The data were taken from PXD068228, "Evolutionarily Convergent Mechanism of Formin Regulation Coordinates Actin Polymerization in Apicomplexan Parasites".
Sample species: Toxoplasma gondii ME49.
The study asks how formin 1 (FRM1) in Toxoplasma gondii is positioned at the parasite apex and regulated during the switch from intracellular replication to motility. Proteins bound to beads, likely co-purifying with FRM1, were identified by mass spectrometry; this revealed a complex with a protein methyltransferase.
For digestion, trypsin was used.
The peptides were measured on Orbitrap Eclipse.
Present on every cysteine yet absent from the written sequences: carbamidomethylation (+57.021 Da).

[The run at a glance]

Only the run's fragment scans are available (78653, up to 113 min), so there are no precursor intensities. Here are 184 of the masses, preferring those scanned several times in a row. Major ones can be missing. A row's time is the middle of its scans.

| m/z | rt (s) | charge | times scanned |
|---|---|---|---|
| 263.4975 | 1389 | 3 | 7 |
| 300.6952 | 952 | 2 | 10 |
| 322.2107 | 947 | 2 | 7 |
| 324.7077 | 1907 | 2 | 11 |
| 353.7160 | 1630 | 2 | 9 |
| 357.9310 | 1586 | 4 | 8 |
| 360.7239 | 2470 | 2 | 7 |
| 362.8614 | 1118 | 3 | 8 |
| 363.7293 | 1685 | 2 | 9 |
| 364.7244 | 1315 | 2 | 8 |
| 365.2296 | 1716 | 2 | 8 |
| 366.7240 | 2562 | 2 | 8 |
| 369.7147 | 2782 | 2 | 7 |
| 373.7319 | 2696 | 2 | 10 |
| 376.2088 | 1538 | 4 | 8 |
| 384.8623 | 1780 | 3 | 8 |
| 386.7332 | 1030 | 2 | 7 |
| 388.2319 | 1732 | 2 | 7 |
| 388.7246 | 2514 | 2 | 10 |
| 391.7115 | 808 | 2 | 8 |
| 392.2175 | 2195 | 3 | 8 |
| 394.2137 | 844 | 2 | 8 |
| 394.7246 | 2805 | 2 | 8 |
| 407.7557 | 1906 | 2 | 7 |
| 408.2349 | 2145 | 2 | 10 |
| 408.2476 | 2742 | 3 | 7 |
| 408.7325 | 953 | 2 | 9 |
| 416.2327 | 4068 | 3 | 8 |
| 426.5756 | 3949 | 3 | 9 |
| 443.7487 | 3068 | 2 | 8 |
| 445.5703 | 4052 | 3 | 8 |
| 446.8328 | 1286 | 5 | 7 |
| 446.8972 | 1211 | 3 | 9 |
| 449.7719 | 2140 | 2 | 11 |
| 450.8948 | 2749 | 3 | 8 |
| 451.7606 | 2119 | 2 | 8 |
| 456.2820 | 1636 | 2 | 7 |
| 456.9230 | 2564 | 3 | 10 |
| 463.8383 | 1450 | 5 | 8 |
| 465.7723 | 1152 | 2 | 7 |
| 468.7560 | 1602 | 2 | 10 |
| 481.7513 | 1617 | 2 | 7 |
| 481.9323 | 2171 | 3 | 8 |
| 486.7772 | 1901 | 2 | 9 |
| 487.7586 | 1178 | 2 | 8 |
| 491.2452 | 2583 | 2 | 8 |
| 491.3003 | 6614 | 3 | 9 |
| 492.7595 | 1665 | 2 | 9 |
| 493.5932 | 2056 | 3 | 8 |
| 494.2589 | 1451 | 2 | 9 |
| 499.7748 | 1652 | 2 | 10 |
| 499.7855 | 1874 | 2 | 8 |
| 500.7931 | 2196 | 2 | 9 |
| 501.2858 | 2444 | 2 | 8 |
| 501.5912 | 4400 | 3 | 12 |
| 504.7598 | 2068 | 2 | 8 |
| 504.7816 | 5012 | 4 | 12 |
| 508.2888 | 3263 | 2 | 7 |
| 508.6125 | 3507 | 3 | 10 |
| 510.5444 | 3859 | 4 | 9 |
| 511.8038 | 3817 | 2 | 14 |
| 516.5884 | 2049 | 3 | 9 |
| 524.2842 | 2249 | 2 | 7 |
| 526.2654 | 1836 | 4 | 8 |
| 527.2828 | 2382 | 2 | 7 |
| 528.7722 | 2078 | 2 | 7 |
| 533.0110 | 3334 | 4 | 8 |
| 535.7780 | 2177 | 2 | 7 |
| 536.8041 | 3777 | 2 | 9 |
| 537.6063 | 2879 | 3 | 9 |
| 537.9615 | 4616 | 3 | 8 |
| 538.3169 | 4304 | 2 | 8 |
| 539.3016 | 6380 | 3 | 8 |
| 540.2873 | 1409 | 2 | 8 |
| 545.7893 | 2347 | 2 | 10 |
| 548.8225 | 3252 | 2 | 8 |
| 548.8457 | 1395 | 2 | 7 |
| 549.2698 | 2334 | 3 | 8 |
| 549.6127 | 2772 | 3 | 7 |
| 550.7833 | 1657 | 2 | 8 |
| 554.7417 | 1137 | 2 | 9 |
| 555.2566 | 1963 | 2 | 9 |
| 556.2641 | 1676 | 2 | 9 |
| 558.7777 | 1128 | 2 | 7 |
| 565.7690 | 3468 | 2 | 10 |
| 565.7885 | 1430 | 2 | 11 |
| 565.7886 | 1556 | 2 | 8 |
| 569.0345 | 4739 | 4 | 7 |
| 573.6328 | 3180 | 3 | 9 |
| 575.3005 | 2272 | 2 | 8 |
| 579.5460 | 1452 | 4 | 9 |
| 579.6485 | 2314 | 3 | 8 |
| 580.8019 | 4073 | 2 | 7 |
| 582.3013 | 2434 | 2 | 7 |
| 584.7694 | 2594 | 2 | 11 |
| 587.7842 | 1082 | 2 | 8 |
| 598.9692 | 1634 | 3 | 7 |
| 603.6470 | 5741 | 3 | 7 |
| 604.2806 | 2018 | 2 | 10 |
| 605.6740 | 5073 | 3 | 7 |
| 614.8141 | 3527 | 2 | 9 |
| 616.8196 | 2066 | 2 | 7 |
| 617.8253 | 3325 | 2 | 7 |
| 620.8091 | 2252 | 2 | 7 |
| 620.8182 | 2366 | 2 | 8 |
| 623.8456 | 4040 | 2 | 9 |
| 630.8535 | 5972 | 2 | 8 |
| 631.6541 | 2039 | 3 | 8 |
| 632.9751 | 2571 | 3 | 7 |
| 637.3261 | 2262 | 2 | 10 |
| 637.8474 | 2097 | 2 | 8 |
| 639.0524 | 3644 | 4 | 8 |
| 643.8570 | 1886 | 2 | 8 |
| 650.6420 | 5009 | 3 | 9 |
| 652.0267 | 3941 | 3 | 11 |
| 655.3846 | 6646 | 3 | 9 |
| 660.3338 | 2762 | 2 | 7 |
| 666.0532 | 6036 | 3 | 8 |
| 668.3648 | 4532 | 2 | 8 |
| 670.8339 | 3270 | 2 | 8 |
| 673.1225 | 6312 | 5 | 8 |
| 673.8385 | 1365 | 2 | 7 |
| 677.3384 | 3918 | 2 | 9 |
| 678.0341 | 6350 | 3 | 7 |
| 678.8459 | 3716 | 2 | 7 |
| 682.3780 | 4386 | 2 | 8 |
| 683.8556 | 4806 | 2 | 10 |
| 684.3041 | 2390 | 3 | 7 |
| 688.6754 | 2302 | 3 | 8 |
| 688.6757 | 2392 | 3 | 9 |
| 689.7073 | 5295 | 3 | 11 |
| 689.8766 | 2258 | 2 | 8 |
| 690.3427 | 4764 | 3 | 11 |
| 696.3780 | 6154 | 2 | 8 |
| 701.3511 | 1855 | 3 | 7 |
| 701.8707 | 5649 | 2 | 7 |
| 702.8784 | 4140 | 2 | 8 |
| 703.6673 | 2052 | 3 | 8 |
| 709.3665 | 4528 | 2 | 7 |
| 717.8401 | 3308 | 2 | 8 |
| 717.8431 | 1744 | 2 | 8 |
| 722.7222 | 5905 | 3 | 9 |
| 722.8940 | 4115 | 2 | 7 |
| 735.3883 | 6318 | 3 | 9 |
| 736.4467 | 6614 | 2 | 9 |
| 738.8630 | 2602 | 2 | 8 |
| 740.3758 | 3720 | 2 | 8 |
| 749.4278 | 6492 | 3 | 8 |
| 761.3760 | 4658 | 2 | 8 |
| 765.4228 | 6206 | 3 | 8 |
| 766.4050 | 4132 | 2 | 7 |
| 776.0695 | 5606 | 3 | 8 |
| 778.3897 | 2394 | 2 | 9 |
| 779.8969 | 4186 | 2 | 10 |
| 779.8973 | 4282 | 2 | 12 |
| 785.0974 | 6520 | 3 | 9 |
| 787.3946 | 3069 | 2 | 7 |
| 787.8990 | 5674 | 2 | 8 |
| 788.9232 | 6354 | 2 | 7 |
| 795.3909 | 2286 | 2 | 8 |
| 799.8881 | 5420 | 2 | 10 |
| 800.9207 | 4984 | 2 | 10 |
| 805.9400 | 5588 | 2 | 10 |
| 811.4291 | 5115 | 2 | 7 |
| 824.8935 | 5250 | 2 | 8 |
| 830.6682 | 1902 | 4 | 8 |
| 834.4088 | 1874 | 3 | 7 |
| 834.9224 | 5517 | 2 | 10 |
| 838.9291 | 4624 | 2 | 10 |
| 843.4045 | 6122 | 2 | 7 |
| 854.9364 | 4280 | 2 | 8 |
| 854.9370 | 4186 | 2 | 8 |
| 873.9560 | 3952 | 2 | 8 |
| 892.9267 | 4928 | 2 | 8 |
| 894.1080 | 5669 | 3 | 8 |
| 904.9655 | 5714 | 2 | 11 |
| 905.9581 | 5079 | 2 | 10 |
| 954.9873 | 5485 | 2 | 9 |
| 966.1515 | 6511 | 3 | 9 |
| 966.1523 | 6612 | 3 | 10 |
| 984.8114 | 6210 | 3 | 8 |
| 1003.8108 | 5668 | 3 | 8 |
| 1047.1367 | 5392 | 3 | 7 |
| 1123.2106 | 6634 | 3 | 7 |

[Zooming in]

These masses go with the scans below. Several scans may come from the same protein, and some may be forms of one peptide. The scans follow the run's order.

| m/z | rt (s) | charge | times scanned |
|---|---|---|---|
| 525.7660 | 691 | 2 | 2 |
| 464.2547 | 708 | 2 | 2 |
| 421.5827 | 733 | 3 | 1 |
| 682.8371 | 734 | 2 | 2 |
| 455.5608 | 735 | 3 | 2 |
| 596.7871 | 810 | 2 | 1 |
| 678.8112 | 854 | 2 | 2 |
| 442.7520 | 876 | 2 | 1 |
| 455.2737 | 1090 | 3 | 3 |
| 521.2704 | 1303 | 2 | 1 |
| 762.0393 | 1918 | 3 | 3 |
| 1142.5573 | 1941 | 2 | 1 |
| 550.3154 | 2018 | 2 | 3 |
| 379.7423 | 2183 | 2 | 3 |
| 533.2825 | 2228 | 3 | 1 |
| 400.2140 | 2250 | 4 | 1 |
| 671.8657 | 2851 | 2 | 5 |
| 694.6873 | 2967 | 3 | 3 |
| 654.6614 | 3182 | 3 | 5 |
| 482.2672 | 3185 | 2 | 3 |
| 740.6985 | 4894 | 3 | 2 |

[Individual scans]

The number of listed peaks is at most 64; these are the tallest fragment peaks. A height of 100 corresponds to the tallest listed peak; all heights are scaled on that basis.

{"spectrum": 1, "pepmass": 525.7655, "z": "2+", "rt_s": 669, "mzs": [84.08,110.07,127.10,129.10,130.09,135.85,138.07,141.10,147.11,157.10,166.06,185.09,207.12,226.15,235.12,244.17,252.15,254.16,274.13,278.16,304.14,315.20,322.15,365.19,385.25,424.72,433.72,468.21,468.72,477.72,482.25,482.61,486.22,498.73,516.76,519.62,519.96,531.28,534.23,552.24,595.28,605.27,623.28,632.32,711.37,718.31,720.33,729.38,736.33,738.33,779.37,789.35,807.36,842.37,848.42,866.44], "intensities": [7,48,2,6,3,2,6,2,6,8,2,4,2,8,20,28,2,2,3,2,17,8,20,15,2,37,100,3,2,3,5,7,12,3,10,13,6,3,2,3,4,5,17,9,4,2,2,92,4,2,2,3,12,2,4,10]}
What each peak is: [(147.11, "y1"), (244.17, "y2"), (315.20, "y3"), (531.28, "y5"), (632.32, "y6"), (729.38, "y7"), (365.19, "y7²⁺"), (866.44, "y8"), (433.72, "y8²⁺"), (482.25, "y9²⁺"), (185.09, "b2"), (322.15, "b3"), (736.33, "b7"), (807.36, "b8"), (129.10, "y1-H2O"), (130.09, "y1-NH3"), (226.15, "y2-H2O"), (711.37, "y7-H2O"), (848.42, "y8-H2O"), (424.72, "y8-H2O²⁺"), (718.31, "b7-H2O"), (789.35, "b8-H2O"), (157.10, "a2"), (779.37, "a8"), (516.76, "prec-H2O²⁺"), (207.12, "internal-PH-CO"), (235.12, "internal-PH"), (486.22, "internal-PTSEA"), (84.08, "imm(K-NH3)"), (110.07, "imm(H)")]
Best match: SPHPTSEAPK (0.99)
Source protein: Uncharacterized protein (TGME49_230940, S8F2W9)

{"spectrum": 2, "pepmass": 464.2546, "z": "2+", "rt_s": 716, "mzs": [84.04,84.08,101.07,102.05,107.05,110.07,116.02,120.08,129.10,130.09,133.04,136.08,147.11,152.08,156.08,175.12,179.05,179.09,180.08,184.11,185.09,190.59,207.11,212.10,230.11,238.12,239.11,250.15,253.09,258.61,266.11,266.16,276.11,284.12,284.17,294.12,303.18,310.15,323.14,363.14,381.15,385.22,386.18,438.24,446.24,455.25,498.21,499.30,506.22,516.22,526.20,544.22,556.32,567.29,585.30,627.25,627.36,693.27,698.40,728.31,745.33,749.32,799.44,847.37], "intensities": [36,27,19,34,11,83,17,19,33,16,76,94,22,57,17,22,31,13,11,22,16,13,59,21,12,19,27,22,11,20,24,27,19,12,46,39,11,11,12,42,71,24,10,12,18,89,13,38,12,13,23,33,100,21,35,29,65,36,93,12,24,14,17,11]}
What each peak is: [(175.12, "y1"), (303.18, "y2"), (499.30, "y4"), (250.15, "y4²⁺"), (556.32, "y5"), (627.36, "y6"), (698.40, "y7"), (799.44, "y8"), (230.11, "b2"), (385.22, "y3-NH3"), (212.10, "b2-H2O"), (284.12, "b3-NH3"), (101.07, "a1"), (455.25, "prec-H2O²⁺"), (84.04, "imm(Q-NH3)")]
Best match: QTAAGPVQR (0.99)
Source protein: Uncharacterized protein (TGME49_230940, S8F2W9)

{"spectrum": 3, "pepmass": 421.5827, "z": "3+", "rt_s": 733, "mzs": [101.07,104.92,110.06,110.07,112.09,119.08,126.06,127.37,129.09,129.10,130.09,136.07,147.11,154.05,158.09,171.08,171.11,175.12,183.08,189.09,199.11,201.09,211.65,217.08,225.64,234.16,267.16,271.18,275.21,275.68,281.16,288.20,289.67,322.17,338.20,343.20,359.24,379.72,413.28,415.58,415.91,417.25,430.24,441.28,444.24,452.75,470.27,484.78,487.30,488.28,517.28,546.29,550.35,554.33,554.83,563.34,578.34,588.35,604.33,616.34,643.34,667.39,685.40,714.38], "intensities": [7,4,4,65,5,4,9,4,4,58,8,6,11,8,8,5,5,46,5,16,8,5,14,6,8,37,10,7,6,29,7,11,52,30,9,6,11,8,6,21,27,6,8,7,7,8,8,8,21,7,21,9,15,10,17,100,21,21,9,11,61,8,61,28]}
What each peak is: [(175.12, "y1"), (288.20, "y2"), (359.24, "y3"), (487.30, "y4"), (588.35, "y5"), (685.40, "y6"), (343.20, "y6²⁺"), (563.34, "y10²⁺"), (225.64, "b4²⁺"), (578.34, "b5"), (289.67, "b5²⁺"), (338.20, "b6²⁺"), (452.75, "b8²⁺"), (488.28, "b9²⁺"), (158.09, "y1-NH3"), (271.18, "y2-NH3"), (470.27, "y4-NH3"), (667.39, "y6-H2O"), (554.33, "y10-H2O²⁺"), (554.83, "y10-NH3²⁺"), (281.16, "b5-NH3²⁺"), (379.72, "b7-H2O²⁺"), (444.24, "b8-NH3²⁺"), (550.35, "a5"), (415.58, "prec-H2O³⁺"), (415.91, "prec-NH3³⁺"), (171.11, "internal-PT-CO"), (199.11, "internal-PT"), (441.28, "internal-AK[+42.0470]AQ"), (101.07, "imm(Q)"), (110.07, "imm(H)"), (112.09, "imm(R-NH3)")]
Best match: HAK[+42.0470]AQPTQALR (0.85)
Source protein: Uncharacterized protein (TGME49_230940, S8F2W9)

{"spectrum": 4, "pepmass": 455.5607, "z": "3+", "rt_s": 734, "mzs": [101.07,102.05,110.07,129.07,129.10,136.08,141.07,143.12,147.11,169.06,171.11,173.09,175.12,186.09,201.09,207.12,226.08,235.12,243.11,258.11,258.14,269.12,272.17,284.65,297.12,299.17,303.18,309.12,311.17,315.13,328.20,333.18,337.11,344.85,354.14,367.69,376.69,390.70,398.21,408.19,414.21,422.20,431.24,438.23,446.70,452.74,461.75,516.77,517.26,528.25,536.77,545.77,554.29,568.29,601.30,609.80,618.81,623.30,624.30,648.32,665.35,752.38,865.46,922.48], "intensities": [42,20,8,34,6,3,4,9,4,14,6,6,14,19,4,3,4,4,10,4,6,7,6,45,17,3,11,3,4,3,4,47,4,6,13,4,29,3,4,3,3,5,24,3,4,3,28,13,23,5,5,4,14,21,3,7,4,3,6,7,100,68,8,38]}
What each peak is: [(175.12, "y1"), (303.18, "y2"), (431.24, "y3"), (568.29, "y4"), (284.65, "y4²⁺"), (665.35, "y5"), (333.18, "y5²⁺"), (752.38, "y6"), (376.69, "y6²⁺"), (865.46, "y7"), (922.48, "y8"), (461.75, "y8²⁺"), (554.29, "y10²⁺"), (618.81, "y11²⁺"), (129.07, "b2"), (258.11, "b3"), (315.13, "b4"), (414.21, "y3-NH3"), (648.32, "y5-NH3"), (367.69, "y6-H2O²⁺"), (452.74, "y8-H2O²⁺"), (516.77, "y9-H2O²⁺"), (517.26, "y9-NH3²⁺"), (545.77, "y10-NH3²⁺"), (609.80, "y11-H2O²⁺"), (297.12, "b4-H2O"), (101.07, "a2"), (143.12, "internal-GL-CO"), (171.11, "internal-GL"), (173.09, "internal-AE-CO"), (186.09, "internal-GQ"), (201.09, "internal-AE"), (207.12, "internal-PH-CO"), (235.12, "internal-PH"), (243.11, "internal-GQG"), (258.14, "internal-GLS"), (299.17, "internal-QGL"), (102.05, "imm(E)"), (110.07, "imm(H)")]
Best match: GAEGQGLSPHQQR (0.99)
Source protein: Uncharacterized protein (TGME49_230940, S8F2W9)

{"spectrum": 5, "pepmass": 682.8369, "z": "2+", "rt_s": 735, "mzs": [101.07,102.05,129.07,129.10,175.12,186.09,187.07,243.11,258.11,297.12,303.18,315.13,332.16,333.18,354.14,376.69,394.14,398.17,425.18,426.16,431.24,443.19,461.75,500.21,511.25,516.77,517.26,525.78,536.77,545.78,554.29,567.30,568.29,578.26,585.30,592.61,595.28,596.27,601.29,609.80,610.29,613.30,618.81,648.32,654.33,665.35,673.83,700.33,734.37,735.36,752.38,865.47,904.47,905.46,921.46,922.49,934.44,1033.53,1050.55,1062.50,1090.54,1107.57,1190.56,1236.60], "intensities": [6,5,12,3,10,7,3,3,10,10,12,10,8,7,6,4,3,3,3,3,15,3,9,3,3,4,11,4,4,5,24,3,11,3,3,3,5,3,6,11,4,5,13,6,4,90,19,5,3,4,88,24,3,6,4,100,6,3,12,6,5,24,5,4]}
The same neutral mass as scan 4, in a different charge state and at about the same time. The peaks in common include scan 4's y5, y6, y6²⁺, y7, y8, y8²⁺, y10²⁺ and y11²⁺.
What each peak is: [(175.12, "y1"), (303.18, "y2"), (431.24, "y3"), (568.29, "y4"), (665.35, "y5"), (752.38, "y6"), (376.69, "y6²⁺"), (865.47, "y7"), (922.49, "y8"), (461.75, "y8²⁺"), (1050.55, "y9"), (525.78, "y9²⁺"), (1107.57, "y10"), (554.29, "y10²⁺"), (1236.60, "y11"), (618.81, "y11²⁺"), (654.33, "y12²⁺"), (129.07, "b2"), (258.11, "b3"), (315.13, "b4"), (443.19, "b5"), (500.21, "b6"), (613.30, "b7"), (700.33, "b8"), (934.44, "b10"), (1062.50, "b11"), (1190.56, "b12"), (648.32, "y5-NH3"), (734.37, "y6-H2O"), (735.36, "y6-NH3"), (904.47, "y8-H2O"), (905.46, "y8-NH3"), (516.77, "y9-H2O²⁺"), (517.26, "y9-NH3²⁺"), (1090.54, "y10-NH3"), (545.78, "y10-NH3²⁺"), (609.80, "y11-H2O²⁺"), (610.29, "y11-NH3²⁺"), (297.12, "b4-H2O"), (425.18, "b5-H2O"), (426.16, "b5-NH3"), (595.28, "b7-H2O"), (596.27, "b7-NH3"), (101.07, "a2"), (585.30, "a7"), (673.83, "prec-H2O²⁺"), (186.09, "internal-GQ"), (187.07, "internal-EG"), (243.11, "internal-GQG"), (102.05, "imm(E)")]
Best match: GAEGQGLSPHQQR (0.99)
Source protein: Uncharacterized protein (TGME49_230940, S8F2W9)

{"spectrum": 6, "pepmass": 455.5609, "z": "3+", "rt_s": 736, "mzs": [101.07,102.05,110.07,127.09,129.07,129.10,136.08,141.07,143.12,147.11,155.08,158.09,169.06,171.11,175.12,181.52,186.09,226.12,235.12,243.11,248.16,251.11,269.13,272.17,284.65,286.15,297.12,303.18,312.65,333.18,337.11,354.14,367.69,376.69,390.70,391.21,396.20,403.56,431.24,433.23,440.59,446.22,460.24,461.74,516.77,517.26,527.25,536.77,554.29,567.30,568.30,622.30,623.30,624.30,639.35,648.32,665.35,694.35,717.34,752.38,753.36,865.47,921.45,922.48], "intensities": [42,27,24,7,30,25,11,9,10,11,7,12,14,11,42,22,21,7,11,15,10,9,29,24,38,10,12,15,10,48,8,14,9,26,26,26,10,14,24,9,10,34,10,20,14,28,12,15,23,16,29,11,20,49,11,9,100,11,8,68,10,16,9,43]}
Same precursor as scan 4 and at about the same time. Recurring here: that scan's y5, y5²⁺, y6, y6²⁺, y7, y8, y8²⁺ and y10²⁺.
What each peak is: [(175.12, "y1"), (303.18, "y2"), (431.24, "y3"), (568.30, "y4"), (284.65, "y4²⁺"), (665.35, "y5"), (333.18, "y5²⁺"), (752.38, "y6"), (376.69, "y6²⁺"), (865.47, "y7"), (433.23, "y7²⁺"), (922.48, "y8"), (461.74, "y8²⁺"), (554.29, "y10²⁺"), (129.07, "b2"), (158.09, "y1-NH3"), (286.15, "y2-NH3"), (648.32, "y5-NH3"), (367.69, "y6-H2O²⁺"), (516.77, "y9-H2O²⁺"), (517.26, "y9-NH3²⁺"), (297.12, "b4-H2O"), (101.07, "a2"), (143.12, "internal-GL-CO"), (171.11, "internal-GL"), (186.09, "internal-GQ"), (235.12, "internal-PH"), (243.11, "internal-GQG"), (102.05, "imm(E)"), (110.07, "imm(H)")]
Best match: GAEGQGLSPHQQR (0.99)
Source protein: Uncharacterized protein (TGME49_230940, S8F2W9)

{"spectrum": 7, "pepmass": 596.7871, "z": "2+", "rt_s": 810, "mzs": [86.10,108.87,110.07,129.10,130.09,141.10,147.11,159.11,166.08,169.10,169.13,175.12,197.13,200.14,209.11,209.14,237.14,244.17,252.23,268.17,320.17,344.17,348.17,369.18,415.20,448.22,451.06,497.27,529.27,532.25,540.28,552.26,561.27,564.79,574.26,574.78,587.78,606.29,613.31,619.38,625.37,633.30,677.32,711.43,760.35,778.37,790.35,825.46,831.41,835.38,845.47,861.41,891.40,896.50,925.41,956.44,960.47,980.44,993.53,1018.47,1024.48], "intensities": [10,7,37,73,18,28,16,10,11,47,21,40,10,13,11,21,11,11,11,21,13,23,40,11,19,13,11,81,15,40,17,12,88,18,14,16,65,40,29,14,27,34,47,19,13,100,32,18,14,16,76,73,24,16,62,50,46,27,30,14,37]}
What each peak is: [(175.12, "y1"), (606.29, "y6"), (677.32, "y7"), (778.37, "y8"), (925.41, "y9"), (1024.48, "y10"), (561.27, "y11²⁺"), (169.10, "b2"), (268.17, "b3"), (415.20, "b4"), (760.35, "y8-H2O"), (861.41, "y9-CH4SO"), (960.47, "y10-CH4SO"), (529.27, "y11-CH4SO²⁺"), (552.26, "y11-H2O²⁺"), (141.10, "a2"), (564.79, "prec-CH4SO²⁺"), (587.78, "prec-H2O²⁺"), (344.17, "internal-PVM[+15.9949]")]
Best match: APVM[+15.9949]TASAASDR (0.99)
Source protein: Uncharacterized protein (TGME49_230940, S8F2W9)

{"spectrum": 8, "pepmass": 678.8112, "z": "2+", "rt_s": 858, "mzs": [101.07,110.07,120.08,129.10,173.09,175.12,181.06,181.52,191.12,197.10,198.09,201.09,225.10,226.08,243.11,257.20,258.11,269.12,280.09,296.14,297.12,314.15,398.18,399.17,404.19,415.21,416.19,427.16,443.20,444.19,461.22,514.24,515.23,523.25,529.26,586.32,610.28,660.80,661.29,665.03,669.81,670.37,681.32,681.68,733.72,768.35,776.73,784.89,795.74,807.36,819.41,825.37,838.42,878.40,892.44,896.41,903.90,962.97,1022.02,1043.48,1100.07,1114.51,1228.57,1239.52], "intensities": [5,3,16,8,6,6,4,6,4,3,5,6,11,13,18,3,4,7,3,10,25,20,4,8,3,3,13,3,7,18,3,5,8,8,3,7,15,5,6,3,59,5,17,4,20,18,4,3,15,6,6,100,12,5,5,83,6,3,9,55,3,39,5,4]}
What each peak is: [(175.12, "y1"), (523.25, "y5"), (610.28, "y6"), (681.32, "y7"), (768.35, "y8"), (825.37, "y9"), (896.41, "y10"), (1043.48, "y11"), (1114.51, "y12"), (1228.57, "y13"), (243.11, "b2"), (314.15, "b3"), (461.22, "b4"), (807.36, "y9-H2O"), (404.19, "y9-H2O²⁺"), (878.40, "y10-H2O"), (225.10, "b2-H2O"), (226.08, "b2-NH3"), (296.14, "b3-H2O"), (297.12, "b3-NH3"), (443.20, "b4-H2O"), (444.19, "b4-NH3"), (514.24, "b5-H2O"), (515.23, "b5-NH3"), (101.07, "a1"), (669.81, "prec-H2O²⁺"), (120.08, "imm(F)")]
Best match: QNAFAGSASSSSSR (0.99)
Source protein: Uncharacterized protein (TGME49_230940, S8F2W9)

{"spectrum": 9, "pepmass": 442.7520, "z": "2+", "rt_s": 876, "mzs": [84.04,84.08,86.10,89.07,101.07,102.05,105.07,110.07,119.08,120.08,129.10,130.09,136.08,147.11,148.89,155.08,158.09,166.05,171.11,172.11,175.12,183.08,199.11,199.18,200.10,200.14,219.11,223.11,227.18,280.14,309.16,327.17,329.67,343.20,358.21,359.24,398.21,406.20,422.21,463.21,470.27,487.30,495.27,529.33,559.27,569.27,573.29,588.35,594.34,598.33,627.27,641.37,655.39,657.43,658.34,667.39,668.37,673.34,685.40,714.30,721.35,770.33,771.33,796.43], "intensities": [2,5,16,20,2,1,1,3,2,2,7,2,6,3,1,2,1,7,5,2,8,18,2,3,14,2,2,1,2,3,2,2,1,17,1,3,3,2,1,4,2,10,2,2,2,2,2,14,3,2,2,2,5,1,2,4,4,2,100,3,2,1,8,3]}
Against scan 3, this peptide measures about 378.24 Da lighter. Recurring here: that scan's y1, y3, y4, y5, y6 and y6²⁺. Shifted by that mass: that scan's b5 to 200.10 (b2 here).
What each peak is: [(175.12, "y1"), (359.24, "y3"), (487.30, "y4"), (588.35, "y5"), (685.40, "y6"), (343.20, "y6²⁺"), (200.10, "b2"), (158.09, "y1-NH3"), (470.27, "y4-NH3"), (667.39, "y6-H2O"), (668.37, "y6-NH3"), (796.43, "y7-NH3"), (183.08, "b2-NH3"), (172.11, "a2"), (171.11, "internal-PT-CO"), (199.11, "internal-PT"), (309.16, "internal-QPT-H2O"), (327.17, "internal-QPT"), (84.04, "imm(Q-NH3)"), (86.10, "imm(L/I)"), (101.07, "imm(Q)")]
Best match: AQPTQALR (0.99)
Source protein: Uncharacterized protein (TGME49_230940, S8F2W9)

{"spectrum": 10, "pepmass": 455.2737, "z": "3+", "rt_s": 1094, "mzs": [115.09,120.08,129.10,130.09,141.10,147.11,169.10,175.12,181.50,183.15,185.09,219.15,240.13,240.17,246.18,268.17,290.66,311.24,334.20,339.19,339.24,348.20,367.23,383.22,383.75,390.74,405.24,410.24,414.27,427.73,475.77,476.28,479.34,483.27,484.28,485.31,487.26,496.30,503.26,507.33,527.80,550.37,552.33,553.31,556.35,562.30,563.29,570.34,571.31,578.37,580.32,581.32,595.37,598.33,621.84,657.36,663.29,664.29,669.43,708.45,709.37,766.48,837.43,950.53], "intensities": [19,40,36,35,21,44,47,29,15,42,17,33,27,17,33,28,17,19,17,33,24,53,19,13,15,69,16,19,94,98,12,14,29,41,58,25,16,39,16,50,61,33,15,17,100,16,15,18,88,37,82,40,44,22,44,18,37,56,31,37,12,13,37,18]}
What each peak is: [(147.11, "y1"), (246.18, "y2"), (414.27, "y4"), (485.31, "y5"), (556.35, "y6"), (669.43, "y7"), (766.48, "y8"), (383.75, "y8²⁺"), (598.33, "b5"), (348.20, "b6²⁺"), (950.53, "b9"), (475.77, "b9²⁺"), (129.10, "y1-H2O"), (130.09, "y1-NH3"), (580.32, "b5-H2O"), (290.66, "b5-H2O²⁺"), (339.19, "b6-H2O²⁺"), (240.13, "internal-AAP"), (268.17, "internal-PAV"), (476.28, "b9²⁺+i")]
Best match: KREPSPIAAPAVK (0.99)
Source protein: Uncharacterized protein (TGME49_230940, S8F2W9)

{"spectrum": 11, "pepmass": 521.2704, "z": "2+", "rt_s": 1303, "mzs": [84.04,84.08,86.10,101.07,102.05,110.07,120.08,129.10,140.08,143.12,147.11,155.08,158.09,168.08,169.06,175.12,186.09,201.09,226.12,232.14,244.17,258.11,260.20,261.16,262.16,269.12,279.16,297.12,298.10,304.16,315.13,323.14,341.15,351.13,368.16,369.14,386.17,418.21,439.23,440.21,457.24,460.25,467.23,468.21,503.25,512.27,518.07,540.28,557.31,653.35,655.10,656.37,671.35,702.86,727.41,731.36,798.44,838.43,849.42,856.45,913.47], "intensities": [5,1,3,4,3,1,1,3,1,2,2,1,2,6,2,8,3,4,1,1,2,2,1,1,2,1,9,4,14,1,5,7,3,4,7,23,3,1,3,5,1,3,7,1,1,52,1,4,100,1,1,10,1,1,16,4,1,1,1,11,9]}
What each peak is: [(175.12, "y1"), (304.16, "y2"), (460.25, "y4"), (557.31, "y5"), (279.16, "y5²⁺"), (656.37, "y6"), (727.41, "y7"), (856.45, "y8"), (913.47, "y9"), (457.24, "y9²⁺"), (186.09, "b2"), (315.13, "b3"), (386.17, "b4"), (540.28, "y5-NH3"), (838.43, "y8-H2O"), (168.08, "b2-H2O"), (169.06, "b2-NH3"), (297.12, "b3-H2O"), (298.10, "b3-NH3"), (368.16, "b4-H2O"), (369.14, "b4-NH3"), (467.23, "b5-H2O"), (468.21, "b5-NH3"), (849.42, "b9-H2O"), (101.07, "a1"), (158.09, "a2"), (512.27, "prec-H2O²⁺"), (155.08, "internal-PG"), (201.09, "internal-EA"), (258.11, "internal-GEA"), (84.04, "imm(E-H2O)"), (102.05, "imm(E)")]
Best match: QGEAVPGVER (0.99)
Source protein: Uncharacterized protein (TGME49_230940, S8F2W9)

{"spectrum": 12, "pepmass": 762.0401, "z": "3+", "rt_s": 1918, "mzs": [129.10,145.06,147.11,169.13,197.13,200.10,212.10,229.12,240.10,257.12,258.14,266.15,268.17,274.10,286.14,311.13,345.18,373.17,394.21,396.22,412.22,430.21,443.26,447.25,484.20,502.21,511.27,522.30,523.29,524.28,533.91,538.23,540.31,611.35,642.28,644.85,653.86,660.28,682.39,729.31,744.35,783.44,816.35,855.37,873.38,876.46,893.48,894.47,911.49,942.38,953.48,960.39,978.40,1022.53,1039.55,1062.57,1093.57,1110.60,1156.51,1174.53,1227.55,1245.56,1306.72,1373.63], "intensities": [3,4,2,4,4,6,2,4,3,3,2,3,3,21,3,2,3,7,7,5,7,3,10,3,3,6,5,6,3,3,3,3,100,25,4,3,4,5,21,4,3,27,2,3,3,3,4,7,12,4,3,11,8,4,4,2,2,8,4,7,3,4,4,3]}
What each peak is: [(147.11, "y1"), (443.26, "y4"), (540.31, "y5"), (611.35, "y6"), (682.39, "y7"), (783.44, "y8"), (911.49, "y9"), (1039.55, "y10"), (1110.60, "y11"), (1306.72, "y13"), (653.86, "y13²⁺"), (145.06, "b2"), (274.10, "b3"), (373.17, "b4"), (502.21, "b5"), (660.28, "b7"), (978.40, "b11"), (1174.53, "b13"), (1245.56, "b14"), (1373.63, "b15"), (129.10, "y1-H2O"), (258.14, "y2-NH3"), (523.29, "y5-NH3"), (893.48, "y9-H2O"), (894.47, "y9-NH3"), (447.25, "y9-H2O²⁺"), (1022.53, "y10-NH3"), (511.27, "y10-H2O²⁺"), (1093.57, "y11-NH3"), (644.85, "y13-H2O²⁺"), (484.20, "b5-H2O"), (642.28, "b7-H2O"), (729.31, "b8-H2O"), (960.39, "b11-H2O"), (1156.51, "b13-H2O"), (1227.55, "b14-H2O"), (345.18, "a4"), (169.13, "internal-PV-CO"), (197.13, "internal-PV"), (200.10, "internal-AQ"), (229.12, "internal-EV"), (257.12, "internal-QQ"), (266.15, "internal-APP"), (268.17, "internal-PVA"), (286.14, "internal-GEV"), (394.21, "internal-PPAQ"), (396.22, "internal-PVAQ"), (524.28, "internal-PVAQQ")]
Best match: SGEVEGTSSGSPVAQQTAAPPAQK (0.99)
Source protein: Uncharacterized protein (TGME49_230940, S8F2W9)

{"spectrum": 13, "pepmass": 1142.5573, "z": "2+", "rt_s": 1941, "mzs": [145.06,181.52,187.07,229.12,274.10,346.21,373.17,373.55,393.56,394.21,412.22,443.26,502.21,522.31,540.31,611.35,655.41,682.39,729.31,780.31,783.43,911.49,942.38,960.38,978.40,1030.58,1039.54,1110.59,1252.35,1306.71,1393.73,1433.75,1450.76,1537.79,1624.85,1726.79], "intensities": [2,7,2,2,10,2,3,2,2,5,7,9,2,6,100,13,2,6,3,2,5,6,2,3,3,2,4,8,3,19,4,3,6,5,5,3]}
Same neutral mass as scan 12, in a different charge state and at about the same time. The peaks in common include scan 12's y5, y6, y7, y8, y9, y10, y11 and y13.
What each peak is: [(346.21, "y3"), (443.26, "y4"), (540.31, "y5"), (611.35, "y6"), (682.39, "y7"), (783.43, "y8"), (911.49, "y9"), (1039.54, "y10"), (1110.59, "y11"), (1306.71, "y13"), (1393.73, "y14"), (1450.76, "y15"), (1537.79, "y16"), (1624.85, "y17"), (145.06, "b2"), (274.10, "b3"), (373.17, "b4"), (502.21, "b5"), (978.40, "b11"), (1433.75, "y15-NH3"), (729.31, "b8-H2O"), (960.38, "b11-H2O"), (1726.79, "b19-H2O"), (187.07, "internal-GE"), (229.12, "internal-EV"), (394.21, "internal-PPAQ")]
Best match: SGEVEGTSSGSPVAQQTAAPPAQK (0.99)
Source protein: Uncharacterized protein (TGME49_230940, S8F2W9)

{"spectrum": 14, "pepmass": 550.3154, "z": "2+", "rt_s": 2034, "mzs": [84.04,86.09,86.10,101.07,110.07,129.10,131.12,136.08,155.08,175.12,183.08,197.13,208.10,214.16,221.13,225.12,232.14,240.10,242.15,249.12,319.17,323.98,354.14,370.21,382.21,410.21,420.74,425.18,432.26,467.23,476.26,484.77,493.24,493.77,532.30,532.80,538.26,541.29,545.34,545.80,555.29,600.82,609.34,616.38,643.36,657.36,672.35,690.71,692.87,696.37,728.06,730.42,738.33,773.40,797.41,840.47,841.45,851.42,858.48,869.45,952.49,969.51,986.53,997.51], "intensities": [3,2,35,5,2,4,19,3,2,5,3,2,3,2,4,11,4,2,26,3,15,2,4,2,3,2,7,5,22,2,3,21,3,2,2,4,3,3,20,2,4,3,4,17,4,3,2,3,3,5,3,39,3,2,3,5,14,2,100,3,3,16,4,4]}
What each peak is: [(175.12, "y1"), (232.14, "y2"), (319.17, "y3"), (432.26, "y4"), (545.34, "y5"), (616.38, "y6"), (730.42, "y7"), (858.48, "y8"), (986.53, "y9"), (493.77, "y9²⁺"), (242.15, "b2"), (370.21, "b3"), (555.29, "b5"), (840.47, "y8-H2O"), (841.45, "y8-NH3"), (420.74, "y8-H2O²⁺"), (969.51, "y9-NH3"), (484.77, "y9-H2O²⁺"), (225.12, "b2-NH3"), (467.23, "b4-NH3"), (538.26, "b5-NH3"), (214.16, "a2"), (84.04, "imm(Q-NH3)"), (86.10, "imm(L/I)"), (101.07, "imm(Q)")]
Best match: LQQNALLSGR (0.99)
Source protein: Uncharacterized protein (TGME49_230940, S8F2W9)

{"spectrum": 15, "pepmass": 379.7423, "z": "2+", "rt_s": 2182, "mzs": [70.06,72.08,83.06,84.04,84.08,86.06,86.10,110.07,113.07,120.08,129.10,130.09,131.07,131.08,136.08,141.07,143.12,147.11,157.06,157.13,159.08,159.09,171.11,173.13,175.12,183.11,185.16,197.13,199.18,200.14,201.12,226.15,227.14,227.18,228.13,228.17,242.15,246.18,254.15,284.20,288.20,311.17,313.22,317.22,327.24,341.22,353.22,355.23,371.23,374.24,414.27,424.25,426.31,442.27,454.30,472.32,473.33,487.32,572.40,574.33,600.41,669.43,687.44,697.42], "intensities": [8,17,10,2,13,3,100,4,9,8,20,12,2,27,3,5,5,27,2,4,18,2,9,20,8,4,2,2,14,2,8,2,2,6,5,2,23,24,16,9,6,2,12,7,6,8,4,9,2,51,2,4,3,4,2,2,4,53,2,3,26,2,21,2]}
What each peak is: [(147.11, "y1"), (246.18, "y2"), (317.22, "y3"), (374.24, "y4"), (487.32, "y5"), (600.41, "y6"), (687.44, "y7"), (159.08, "b2"), (442.27, "b5"), (129.10, "y1-H2O"), (130.09, "y1-NH3"), (228.17, "y2-H2O"), (669.43, "y7-H2O"), (141.07, "b2-H2O"), (254.15, "b3-H2O"), (424.25, "b5-H2O"), (131.08, "a2"), (414.27, "a5"), (371.23, "prec-NH3²⁺"), (143.12, "internal-LG-CO"), (171.11, "internal-LG"), (173.13, "internal-SL-CO"), (183.11, "internal-SL-H2O"), (199.18, "internal-LL-CO"), (201.12, "internal-SL"), (227.18, "internal-LL"), (228.13, "internal-GAV"), (242.15, "internal-LGA"), (284.20, "internal-LLG"), (341.22, "internal-LGAV"), (355.23, "internal-LLGA"), (72.08, "imm(V)"), (84.08, "imm(K-NH3)"), (86.10, "imm(L/I)")]
Best match: ASLLGAVK (0.99)
Source protein: Uncharacterized protein (TGME49_230940, S8F2W9)

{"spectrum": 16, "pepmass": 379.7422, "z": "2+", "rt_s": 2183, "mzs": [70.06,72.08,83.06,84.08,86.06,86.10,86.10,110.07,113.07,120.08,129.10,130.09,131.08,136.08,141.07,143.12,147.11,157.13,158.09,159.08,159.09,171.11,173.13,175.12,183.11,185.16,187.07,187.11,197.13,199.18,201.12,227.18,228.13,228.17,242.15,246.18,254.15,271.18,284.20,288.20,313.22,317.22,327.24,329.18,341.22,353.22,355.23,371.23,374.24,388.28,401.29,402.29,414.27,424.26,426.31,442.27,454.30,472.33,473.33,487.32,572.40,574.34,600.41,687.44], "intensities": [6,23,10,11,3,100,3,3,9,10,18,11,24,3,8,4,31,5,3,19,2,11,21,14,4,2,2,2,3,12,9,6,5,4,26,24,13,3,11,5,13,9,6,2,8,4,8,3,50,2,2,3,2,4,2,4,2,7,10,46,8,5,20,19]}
Same precursor as scan 15 and at about the same time. The peaks in common include scan 15's b5, y1, y2, y3, y4, y5, y6 and y7.
What each peak is: [(147.11, "y1"), (246.18, "y2"), (317.22, "y3"), (374.24, "y4"), (487.32, "y5"), (600.41, "y6"), (687.44, "y7"), (159.08, "b2"), (442.27, "b5"), (129.10, "y1-H2O"), (130.09, "y1-NH3"), (228.17, "y2-H2O"), (141.07, "b2-H2O"), (254.15, "b3-H2O"), (424.26, "b5-H2O"), (131.08, "a2"), (414.27, "a5"), (371.23, "prec-NH3²⁺"), (143.12, "internal-LG-CO"), (171.11, "internal-LG"), (173.13, "internal-SL-CO"), (183.11, "internal-SL-H2O"), (199.18, "internal-LL-CO"), (201.12, "internal-SL"), (227.18, "internal-LL"), (228.13, "internal-GAV"), (242.15, "internal-LGA"), (284.20, "internal-LLG"), (341.22, "internal-LGAV"), (355.23, "internal-LLGA"), (72.08, "imm(V)"), (84.08, "imm(K-NH3)"), (86.10, "imm(L/I)")]
Best match: ASLLGAVK (0.99)
Source protein: Uncharacterized protein (TGME49_230940, S8F2W9)

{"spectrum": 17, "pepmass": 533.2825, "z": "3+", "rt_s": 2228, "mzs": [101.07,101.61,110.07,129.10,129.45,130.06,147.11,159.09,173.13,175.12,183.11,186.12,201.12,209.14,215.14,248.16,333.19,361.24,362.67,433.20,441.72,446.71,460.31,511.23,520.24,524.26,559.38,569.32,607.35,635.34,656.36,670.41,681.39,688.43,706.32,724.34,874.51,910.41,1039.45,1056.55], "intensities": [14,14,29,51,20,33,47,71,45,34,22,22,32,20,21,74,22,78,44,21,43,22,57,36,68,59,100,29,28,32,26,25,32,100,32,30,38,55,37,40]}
What each peak is: [(147.11, "y1"), (248.16, "y2"), (361.24, "y3"), (460.31, "y4"), (559.38, "y5"), (688.43, "y6"), (874.51, "y7"), (186.12, "b2"), (724.34, "b7"), (362.67, "b7²⁺"), (910.41, "b8"), (1039.45, "b9"), (520.24, "b9²⁺"), (129.10, "y1-H2O"), (670.41, "y6-H2O"), (706.32, "b7-H2O"), (446.71, "b8-H2O²⁺"), (511.23, "b9-H2O²⁺"), (215.14, "internal-LT"), (101.07, "imm(Q)"), (110.07, "imm(H)"), (159.09, "imm(W)")]
Best match: KGHEQGSWEVVLTK (0.99)
Source protein: Uncharacterized protein (TGME49_230940, S8F2W9)

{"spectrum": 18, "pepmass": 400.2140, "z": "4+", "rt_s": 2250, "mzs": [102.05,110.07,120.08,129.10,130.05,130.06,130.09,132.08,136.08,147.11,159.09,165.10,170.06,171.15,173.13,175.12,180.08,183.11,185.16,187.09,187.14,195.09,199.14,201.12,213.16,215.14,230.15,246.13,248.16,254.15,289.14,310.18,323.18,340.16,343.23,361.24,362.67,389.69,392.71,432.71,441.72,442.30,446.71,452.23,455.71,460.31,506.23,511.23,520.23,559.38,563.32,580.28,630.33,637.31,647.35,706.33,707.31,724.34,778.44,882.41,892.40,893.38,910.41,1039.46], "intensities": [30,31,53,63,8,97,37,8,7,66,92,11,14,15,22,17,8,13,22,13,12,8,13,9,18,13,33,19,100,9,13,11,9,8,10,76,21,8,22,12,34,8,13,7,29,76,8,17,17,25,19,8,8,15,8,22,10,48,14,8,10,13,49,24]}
Same neutral mass as scan 17, in a different charge state and at about the same time. The peaks in common include that scan's b7²⁺, b9, b9²⁺, y1, y2, y3, y4 and y5.
What each peak is: [(147.11, "y1"), (248.16, "y2"), (361.24, "y3"), (460.31, "y4"), (559.38, "y5"), (323.18, "b3"), (580.28, "b5"), (637.31, "b6"), (724.34, "b7"), (362.67, "b7²⁺"), (455.71, "b8²⁺"), (1039.46, "b9"), (520.23, "b9²⁺"), (129.10, "y1-H2O"), (130.09, "y1-NH3"), (230.15, "y2-H2O"), (343.23, "y3-H2O"), (442.30, "y4-H2O"), (706.33, "b7-H2O"), (707.31, "b7-NH3"), (892.40, "b8-H2O"), (893.38, "b8-NH3"), (446.71, "b8-H2O²⁺"), (511.23, "b9-H2O²⁺"), (171.15, "internal-VV-CO"), (185.16, "internal-VL-CO"), (187.14, "internal-LT-CO"), (195.09, "internal-GH"), (199.14, "internal-VV"), (213.16, "internal-VL"), (215.14, "internal-LT"), (102.05, "imm(E)"), (110.07, "imm(H)"), (159.09, "imm(W)")]
Best match: KGHEQGSWEVVLTK (0.99)
Source protein: Uncharacterized protein (TGME49_230940, S8F2W9)

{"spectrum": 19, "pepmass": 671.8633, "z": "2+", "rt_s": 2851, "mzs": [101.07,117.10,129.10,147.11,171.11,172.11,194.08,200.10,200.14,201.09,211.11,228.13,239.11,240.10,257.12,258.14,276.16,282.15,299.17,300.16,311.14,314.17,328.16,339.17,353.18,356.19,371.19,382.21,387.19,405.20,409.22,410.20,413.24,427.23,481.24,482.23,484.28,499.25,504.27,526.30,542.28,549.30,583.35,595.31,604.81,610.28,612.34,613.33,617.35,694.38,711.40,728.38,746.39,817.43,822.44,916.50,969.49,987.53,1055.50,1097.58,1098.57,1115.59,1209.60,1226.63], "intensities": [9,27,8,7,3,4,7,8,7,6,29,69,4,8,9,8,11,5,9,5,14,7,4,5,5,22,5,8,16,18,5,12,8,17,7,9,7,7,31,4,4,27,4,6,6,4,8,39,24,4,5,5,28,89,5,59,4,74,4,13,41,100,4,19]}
What each peak is: [(147.11, "y1"), (276.16, "y2"), (405.20, "y3"), (504.27, "y4"), (617.35, "y5"), (746.39, "y6"), (817.43, "y7"), (409.22, "y7²⁺"), (916.50, "y8"), (987.53, "y9"), (1115.59, "y10"), (228.13, "b2"), (356.19, "b3"), (427.23, "b4"), (526.30, "b5"), (129.10, "y1-H2O"), (258.14, "y2-H2O"), (387.19, "y3-H2O"), (728.38, "y6-H2O"), (1097.58, "y10-H2O"), (1098.57, "y10-NH3"), (549.30, "y10-H2O²⁺"), (1226.63, "y11-NH3"), (613.33, "y11-H2O²⁺"), (211.11, "b2-NH3"), (339.17, "b3-NH3"), (410.20, "b4-NH3"), (822.44, "b8-NH3"), (200.14, "a2"), (171.11, "internal-AV"), (172.11, "internal-QA-CO"), (200.10, "internal-QA"), (201.09, "internal-AE"), (257.12, "internal-QQ"), (282.15, "internal-VAE-H2O"), (299.17, "internal-QAV"), (300.16, "internal-VAE"), (314.17, "internal-AEI"), (328.16, "internal-QQA"), (371.19, "internal-AVAE"), (413.24, "internal-VAEI"), (101.07, "imm(Q)")]
Best match: VQQAVAEIVEEK (0.99)
Source protein: Uncharacterized protein (TGME49_230940, S8F2W9)

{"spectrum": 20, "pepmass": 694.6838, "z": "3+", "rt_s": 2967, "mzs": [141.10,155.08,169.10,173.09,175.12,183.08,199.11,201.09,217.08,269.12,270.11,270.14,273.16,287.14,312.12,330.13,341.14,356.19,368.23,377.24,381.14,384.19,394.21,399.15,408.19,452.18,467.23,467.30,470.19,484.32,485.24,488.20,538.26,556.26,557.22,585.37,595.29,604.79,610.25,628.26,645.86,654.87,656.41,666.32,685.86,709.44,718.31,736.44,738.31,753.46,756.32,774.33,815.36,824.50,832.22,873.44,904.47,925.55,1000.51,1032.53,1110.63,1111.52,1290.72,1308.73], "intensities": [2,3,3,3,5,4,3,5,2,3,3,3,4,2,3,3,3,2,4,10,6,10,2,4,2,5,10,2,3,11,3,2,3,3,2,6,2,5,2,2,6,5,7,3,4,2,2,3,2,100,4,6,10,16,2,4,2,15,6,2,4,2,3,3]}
What each peak is: [(175.12, "y1"), (484.32, "y4"), (585.37, "y5"), (656.41, "y6"), (753.46, "y7"), (377.24, "y7²⁺"), (824.50, "y8"), (925.55, "y9"), (1110.63, "y11"), (1308.73, "y13"), (654.87, "y13²⁺"), (201.09, "b2"), (330.13, "b3"), (488.20, "b5"), (774.33, "b9"), (467.30, "y4-NH3"), (736.44, "y7-NH3"), (368.23, "y7-H2O²⁺"), (1290.72, "y13-H2O"), (645.86, "y13-H2O²⁺"), (183.08, "b2-H2O"), (312.12, "b3-H2O"), (399.15, "b4-H2O"), (470.19, "b5-H2O"), (557.22, "b6-H2O"), (628.26, "b7-H2O"), (756.32, "b9-H2O"), (173.09, "a2"), (141.10, "internal-AP-CO"), (169.10, "internal-AP"), (199.11, "internal-PT"), (217.08, "internal-ES"), (269.12, "internal-TGQ-H2O"), (270.14, "internal-APT"), (287.14, "internal-TGQ"), (384.19, "internal-PTGQ"), (485.24, "internal-PTGQT")]
Best match: EAESASAGAPTGQTAPATPVLR (0.90)
Source protein: Uncharacterized protein (TGME49_230940, S8F2W9)

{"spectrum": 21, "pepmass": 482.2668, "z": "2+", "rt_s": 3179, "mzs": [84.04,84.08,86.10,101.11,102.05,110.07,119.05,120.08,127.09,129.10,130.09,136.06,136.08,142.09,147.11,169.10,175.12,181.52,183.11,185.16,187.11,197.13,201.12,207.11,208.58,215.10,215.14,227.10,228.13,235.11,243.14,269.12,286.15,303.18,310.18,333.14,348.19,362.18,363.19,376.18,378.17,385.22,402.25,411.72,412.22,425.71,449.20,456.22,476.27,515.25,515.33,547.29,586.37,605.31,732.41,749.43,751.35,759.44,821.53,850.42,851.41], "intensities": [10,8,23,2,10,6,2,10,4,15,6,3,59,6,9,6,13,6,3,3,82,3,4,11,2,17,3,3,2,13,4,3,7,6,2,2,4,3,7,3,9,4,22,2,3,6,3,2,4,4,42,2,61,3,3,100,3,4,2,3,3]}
What each peak is: [(175.12, "y1"), (303.18, "y2"), (402.25, "y3"), (515.33, "y4"), (586.37, "y5"), (749.43, "y6"), (215.10, "b2"), (378.17, "b3"), (286.15, "y2-NH3"), (385.22, "y3-NH3"), (732.41, "y6-NH3"), (187.11, "a2"), (207.11, "internal-YA-CO"), (228.13, "internal-VQ"), (235.11, "internal-YA"), (348.19, "internal-YAL"), (84.04, "imm(Q-NH3)"), (86.10, "imm(L/I)"), (136.08, "imm(Y)")]
Best match: DVYALVQR (0.99)
Source protein: Uncharacterized protein (TGME49_230940, S8F2W9)

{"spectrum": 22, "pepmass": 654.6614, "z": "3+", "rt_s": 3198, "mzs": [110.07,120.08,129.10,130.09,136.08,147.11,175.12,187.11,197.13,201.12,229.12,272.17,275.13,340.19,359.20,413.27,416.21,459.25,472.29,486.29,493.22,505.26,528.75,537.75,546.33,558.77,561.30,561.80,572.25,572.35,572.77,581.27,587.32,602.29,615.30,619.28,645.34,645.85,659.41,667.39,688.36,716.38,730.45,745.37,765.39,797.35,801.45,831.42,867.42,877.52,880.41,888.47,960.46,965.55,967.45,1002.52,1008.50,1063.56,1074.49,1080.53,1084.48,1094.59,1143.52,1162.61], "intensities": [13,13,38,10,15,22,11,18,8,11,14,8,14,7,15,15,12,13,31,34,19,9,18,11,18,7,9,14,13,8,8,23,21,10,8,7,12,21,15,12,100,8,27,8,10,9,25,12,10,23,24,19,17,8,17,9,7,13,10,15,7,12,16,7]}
What each peak is: [(175.12, "y1"), (272.17, "y2"), (359.20, "y3"), (472.29, "y4"), (587.32, "y5"), (688.36, "y6"), (801.45, "y7"), (888.47, "y8"), (1002.52, "y9"), (275.13, "b2"), (459.25, "b4"), (716.38, "b7"), (831.42, "b8"), (416.21, "b8²⁺"), (960.46, "b9"), (1074.49, "b10"), (537.75, "b10²⁺"), (581.27, "b11²⁺"), (528.75, "b10-H2O²⁺"), (1143.52, "b11-H2O"), (572.25, "b11-H2O²⁺"), (201.12, "internal-SI"), (229.12, "internal-DL"), (110.07, "imm(H)")]
Best match: HHLALGSDENSITDLSPR (0.99)
Source protein: Uncharacterized protein (TGME49_230940, S8F2W9)

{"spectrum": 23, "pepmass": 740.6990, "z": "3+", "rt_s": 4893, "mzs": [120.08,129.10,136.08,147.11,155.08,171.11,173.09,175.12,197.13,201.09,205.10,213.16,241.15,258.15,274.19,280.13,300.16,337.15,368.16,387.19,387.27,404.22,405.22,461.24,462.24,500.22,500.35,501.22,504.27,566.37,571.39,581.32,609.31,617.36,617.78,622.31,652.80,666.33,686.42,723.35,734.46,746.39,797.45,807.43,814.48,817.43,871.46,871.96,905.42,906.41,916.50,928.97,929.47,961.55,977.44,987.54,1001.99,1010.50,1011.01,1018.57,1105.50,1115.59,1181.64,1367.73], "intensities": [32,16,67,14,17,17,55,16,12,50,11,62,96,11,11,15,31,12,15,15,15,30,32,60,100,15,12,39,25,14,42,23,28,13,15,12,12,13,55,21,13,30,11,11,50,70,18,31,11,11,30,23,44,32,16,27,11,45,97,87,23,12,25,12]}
Against scan 19, this peptide measures about 877.36 Da heavier. The peaks in common include that scan's y1, y4, y5, y6, y7, y8, y9 and y10. Shifted by that mass: that scan's b2 to 1105.50 (b9 here).
What each peak is: [(147.11, "y1"), (504.27, "y4"), (617.36, "y5"), (746.39, "y6"), (817.43, "y7"), (916.50, "y8"), (987.54, "y9"), (1115.59, "y10"), (807.43, "y14²⁺"), (871.46, "y15²⁺"), (928.97, "y16²⁺"), (1010.50, "y17²⁺"), (201.09, "b2"), (977.44, "b8"), (1105.50, "b9"), (652.80, "b11²⁺"), (129.10, "y1-H2O"), (258.15, "y2-H2O"), (387.19, "y3-H2O"), (1001.99, "y17-NH3²⁺"), (173.09, "a2"), (300.16, "internal-VAE"), (136.08, "imm(Y)"), (871.96, "y15²⁺+i"), (929.47, "y16²⁺+i"), (1011.01, "y17²⁺+i")]
Best match: AEYDQDRVQQAVAEIVEEK (0.99)
Source protein: Uncharacterized protein (TGME49_230940, S8F2W9)

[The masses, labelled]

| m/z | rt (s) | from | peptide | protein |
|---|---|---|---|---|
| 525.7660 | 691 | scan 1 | SPHPTSEAPK | Uncharacterized protein (S8F2W9) |
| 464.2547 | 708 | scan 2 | QTAAGPVQR | Uncharacterized protein (S8F2W9) |
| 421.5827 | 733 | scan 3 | HAK[+42.0470]AQPTQALR | Uncharacterized protein (S8F2W9) |
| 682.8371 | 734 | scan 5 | GAEGQGLSPHQQR | Uncharacterized protein (S8F2W9) |
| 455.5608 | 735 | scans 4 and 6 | GAEGQGLSPHQQR | Uncharacterized protein (S8F2W9) |
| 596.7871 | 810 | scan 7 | APVM[+15.9949]TASAASDR | Uncharacterized protein (S8F2W9) |
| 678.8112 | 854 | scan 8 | QNAFAGSASSSSSR | Uncharacterized protein (S8F2W9) |
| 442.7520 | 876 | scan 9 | AQPTQALR | Uncharacterized protein (S8F2W9) |
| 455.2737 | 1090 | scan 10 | KREPSPIAAPAVK | Uncharacterized protein (S8F2W9) |
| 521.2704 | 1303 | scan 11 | QGEAVPGVER | Uncharacterized protein (S8F2W9) |
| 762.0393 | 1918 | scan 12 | SGEVEGTSSGSPVAQQTAAPPAQK | Uncharacterized protein (S8F2W9) |
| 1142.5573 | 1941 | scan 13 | SGEVEGTSSGSPVAQQTAAPPAQK | Uncharacterized protein (S8F2W9) |
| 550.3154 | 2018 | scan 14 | LQQNALLSGR | Uncharacterized protein (S8F2W9) |
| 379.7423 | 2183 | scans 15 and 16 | ASLLGAVK | Uncharacterized protein (S8F2W9) |
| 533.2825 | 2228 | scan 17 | KGHEQGSWEVVLTK | Uncharacterized protein (S8F2W9) |
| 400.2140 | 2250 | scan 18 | KGHEQGSWEVVLTK | Uncharacterized protein (S8F2W9) |
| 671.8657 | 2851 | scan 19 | VQQAVAEIVEEK | Uncharacterized protein (S8F2W9) |
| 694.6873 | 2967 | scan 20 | EAESASAGAPTGQTAPATPVLR | Uncharacterized protein (S8F2W9) |
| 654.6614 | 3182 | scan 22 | HHLALGSDENSITDLSPR | Uncharacterized protein (S8F2W9) |
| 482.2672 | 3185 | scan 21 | DVYALVQR | Uncharacterized protein (S8F2W9) |
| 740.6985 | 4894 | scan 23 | AEYDQDRVQQAVAEIVEEK | Uncharacterized protein (S8F2W9) |

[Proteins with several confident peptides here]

- Scans 1, 2, 3, 4, 5, 6, 7, 8, 9, 10, 11, 12, 13, 14, 15, 16, 17, 18, 19, 20, 21, 22 and 23: 18 peptides of Uncharacterized protein (TGME49_230940, S8F2W9). These scans cover residues 2-13, 26-91, 112-152, 208-216, 249-258, 285-308, 352-359, 369-381, 393-402 and 416-437 of its 1523 residues.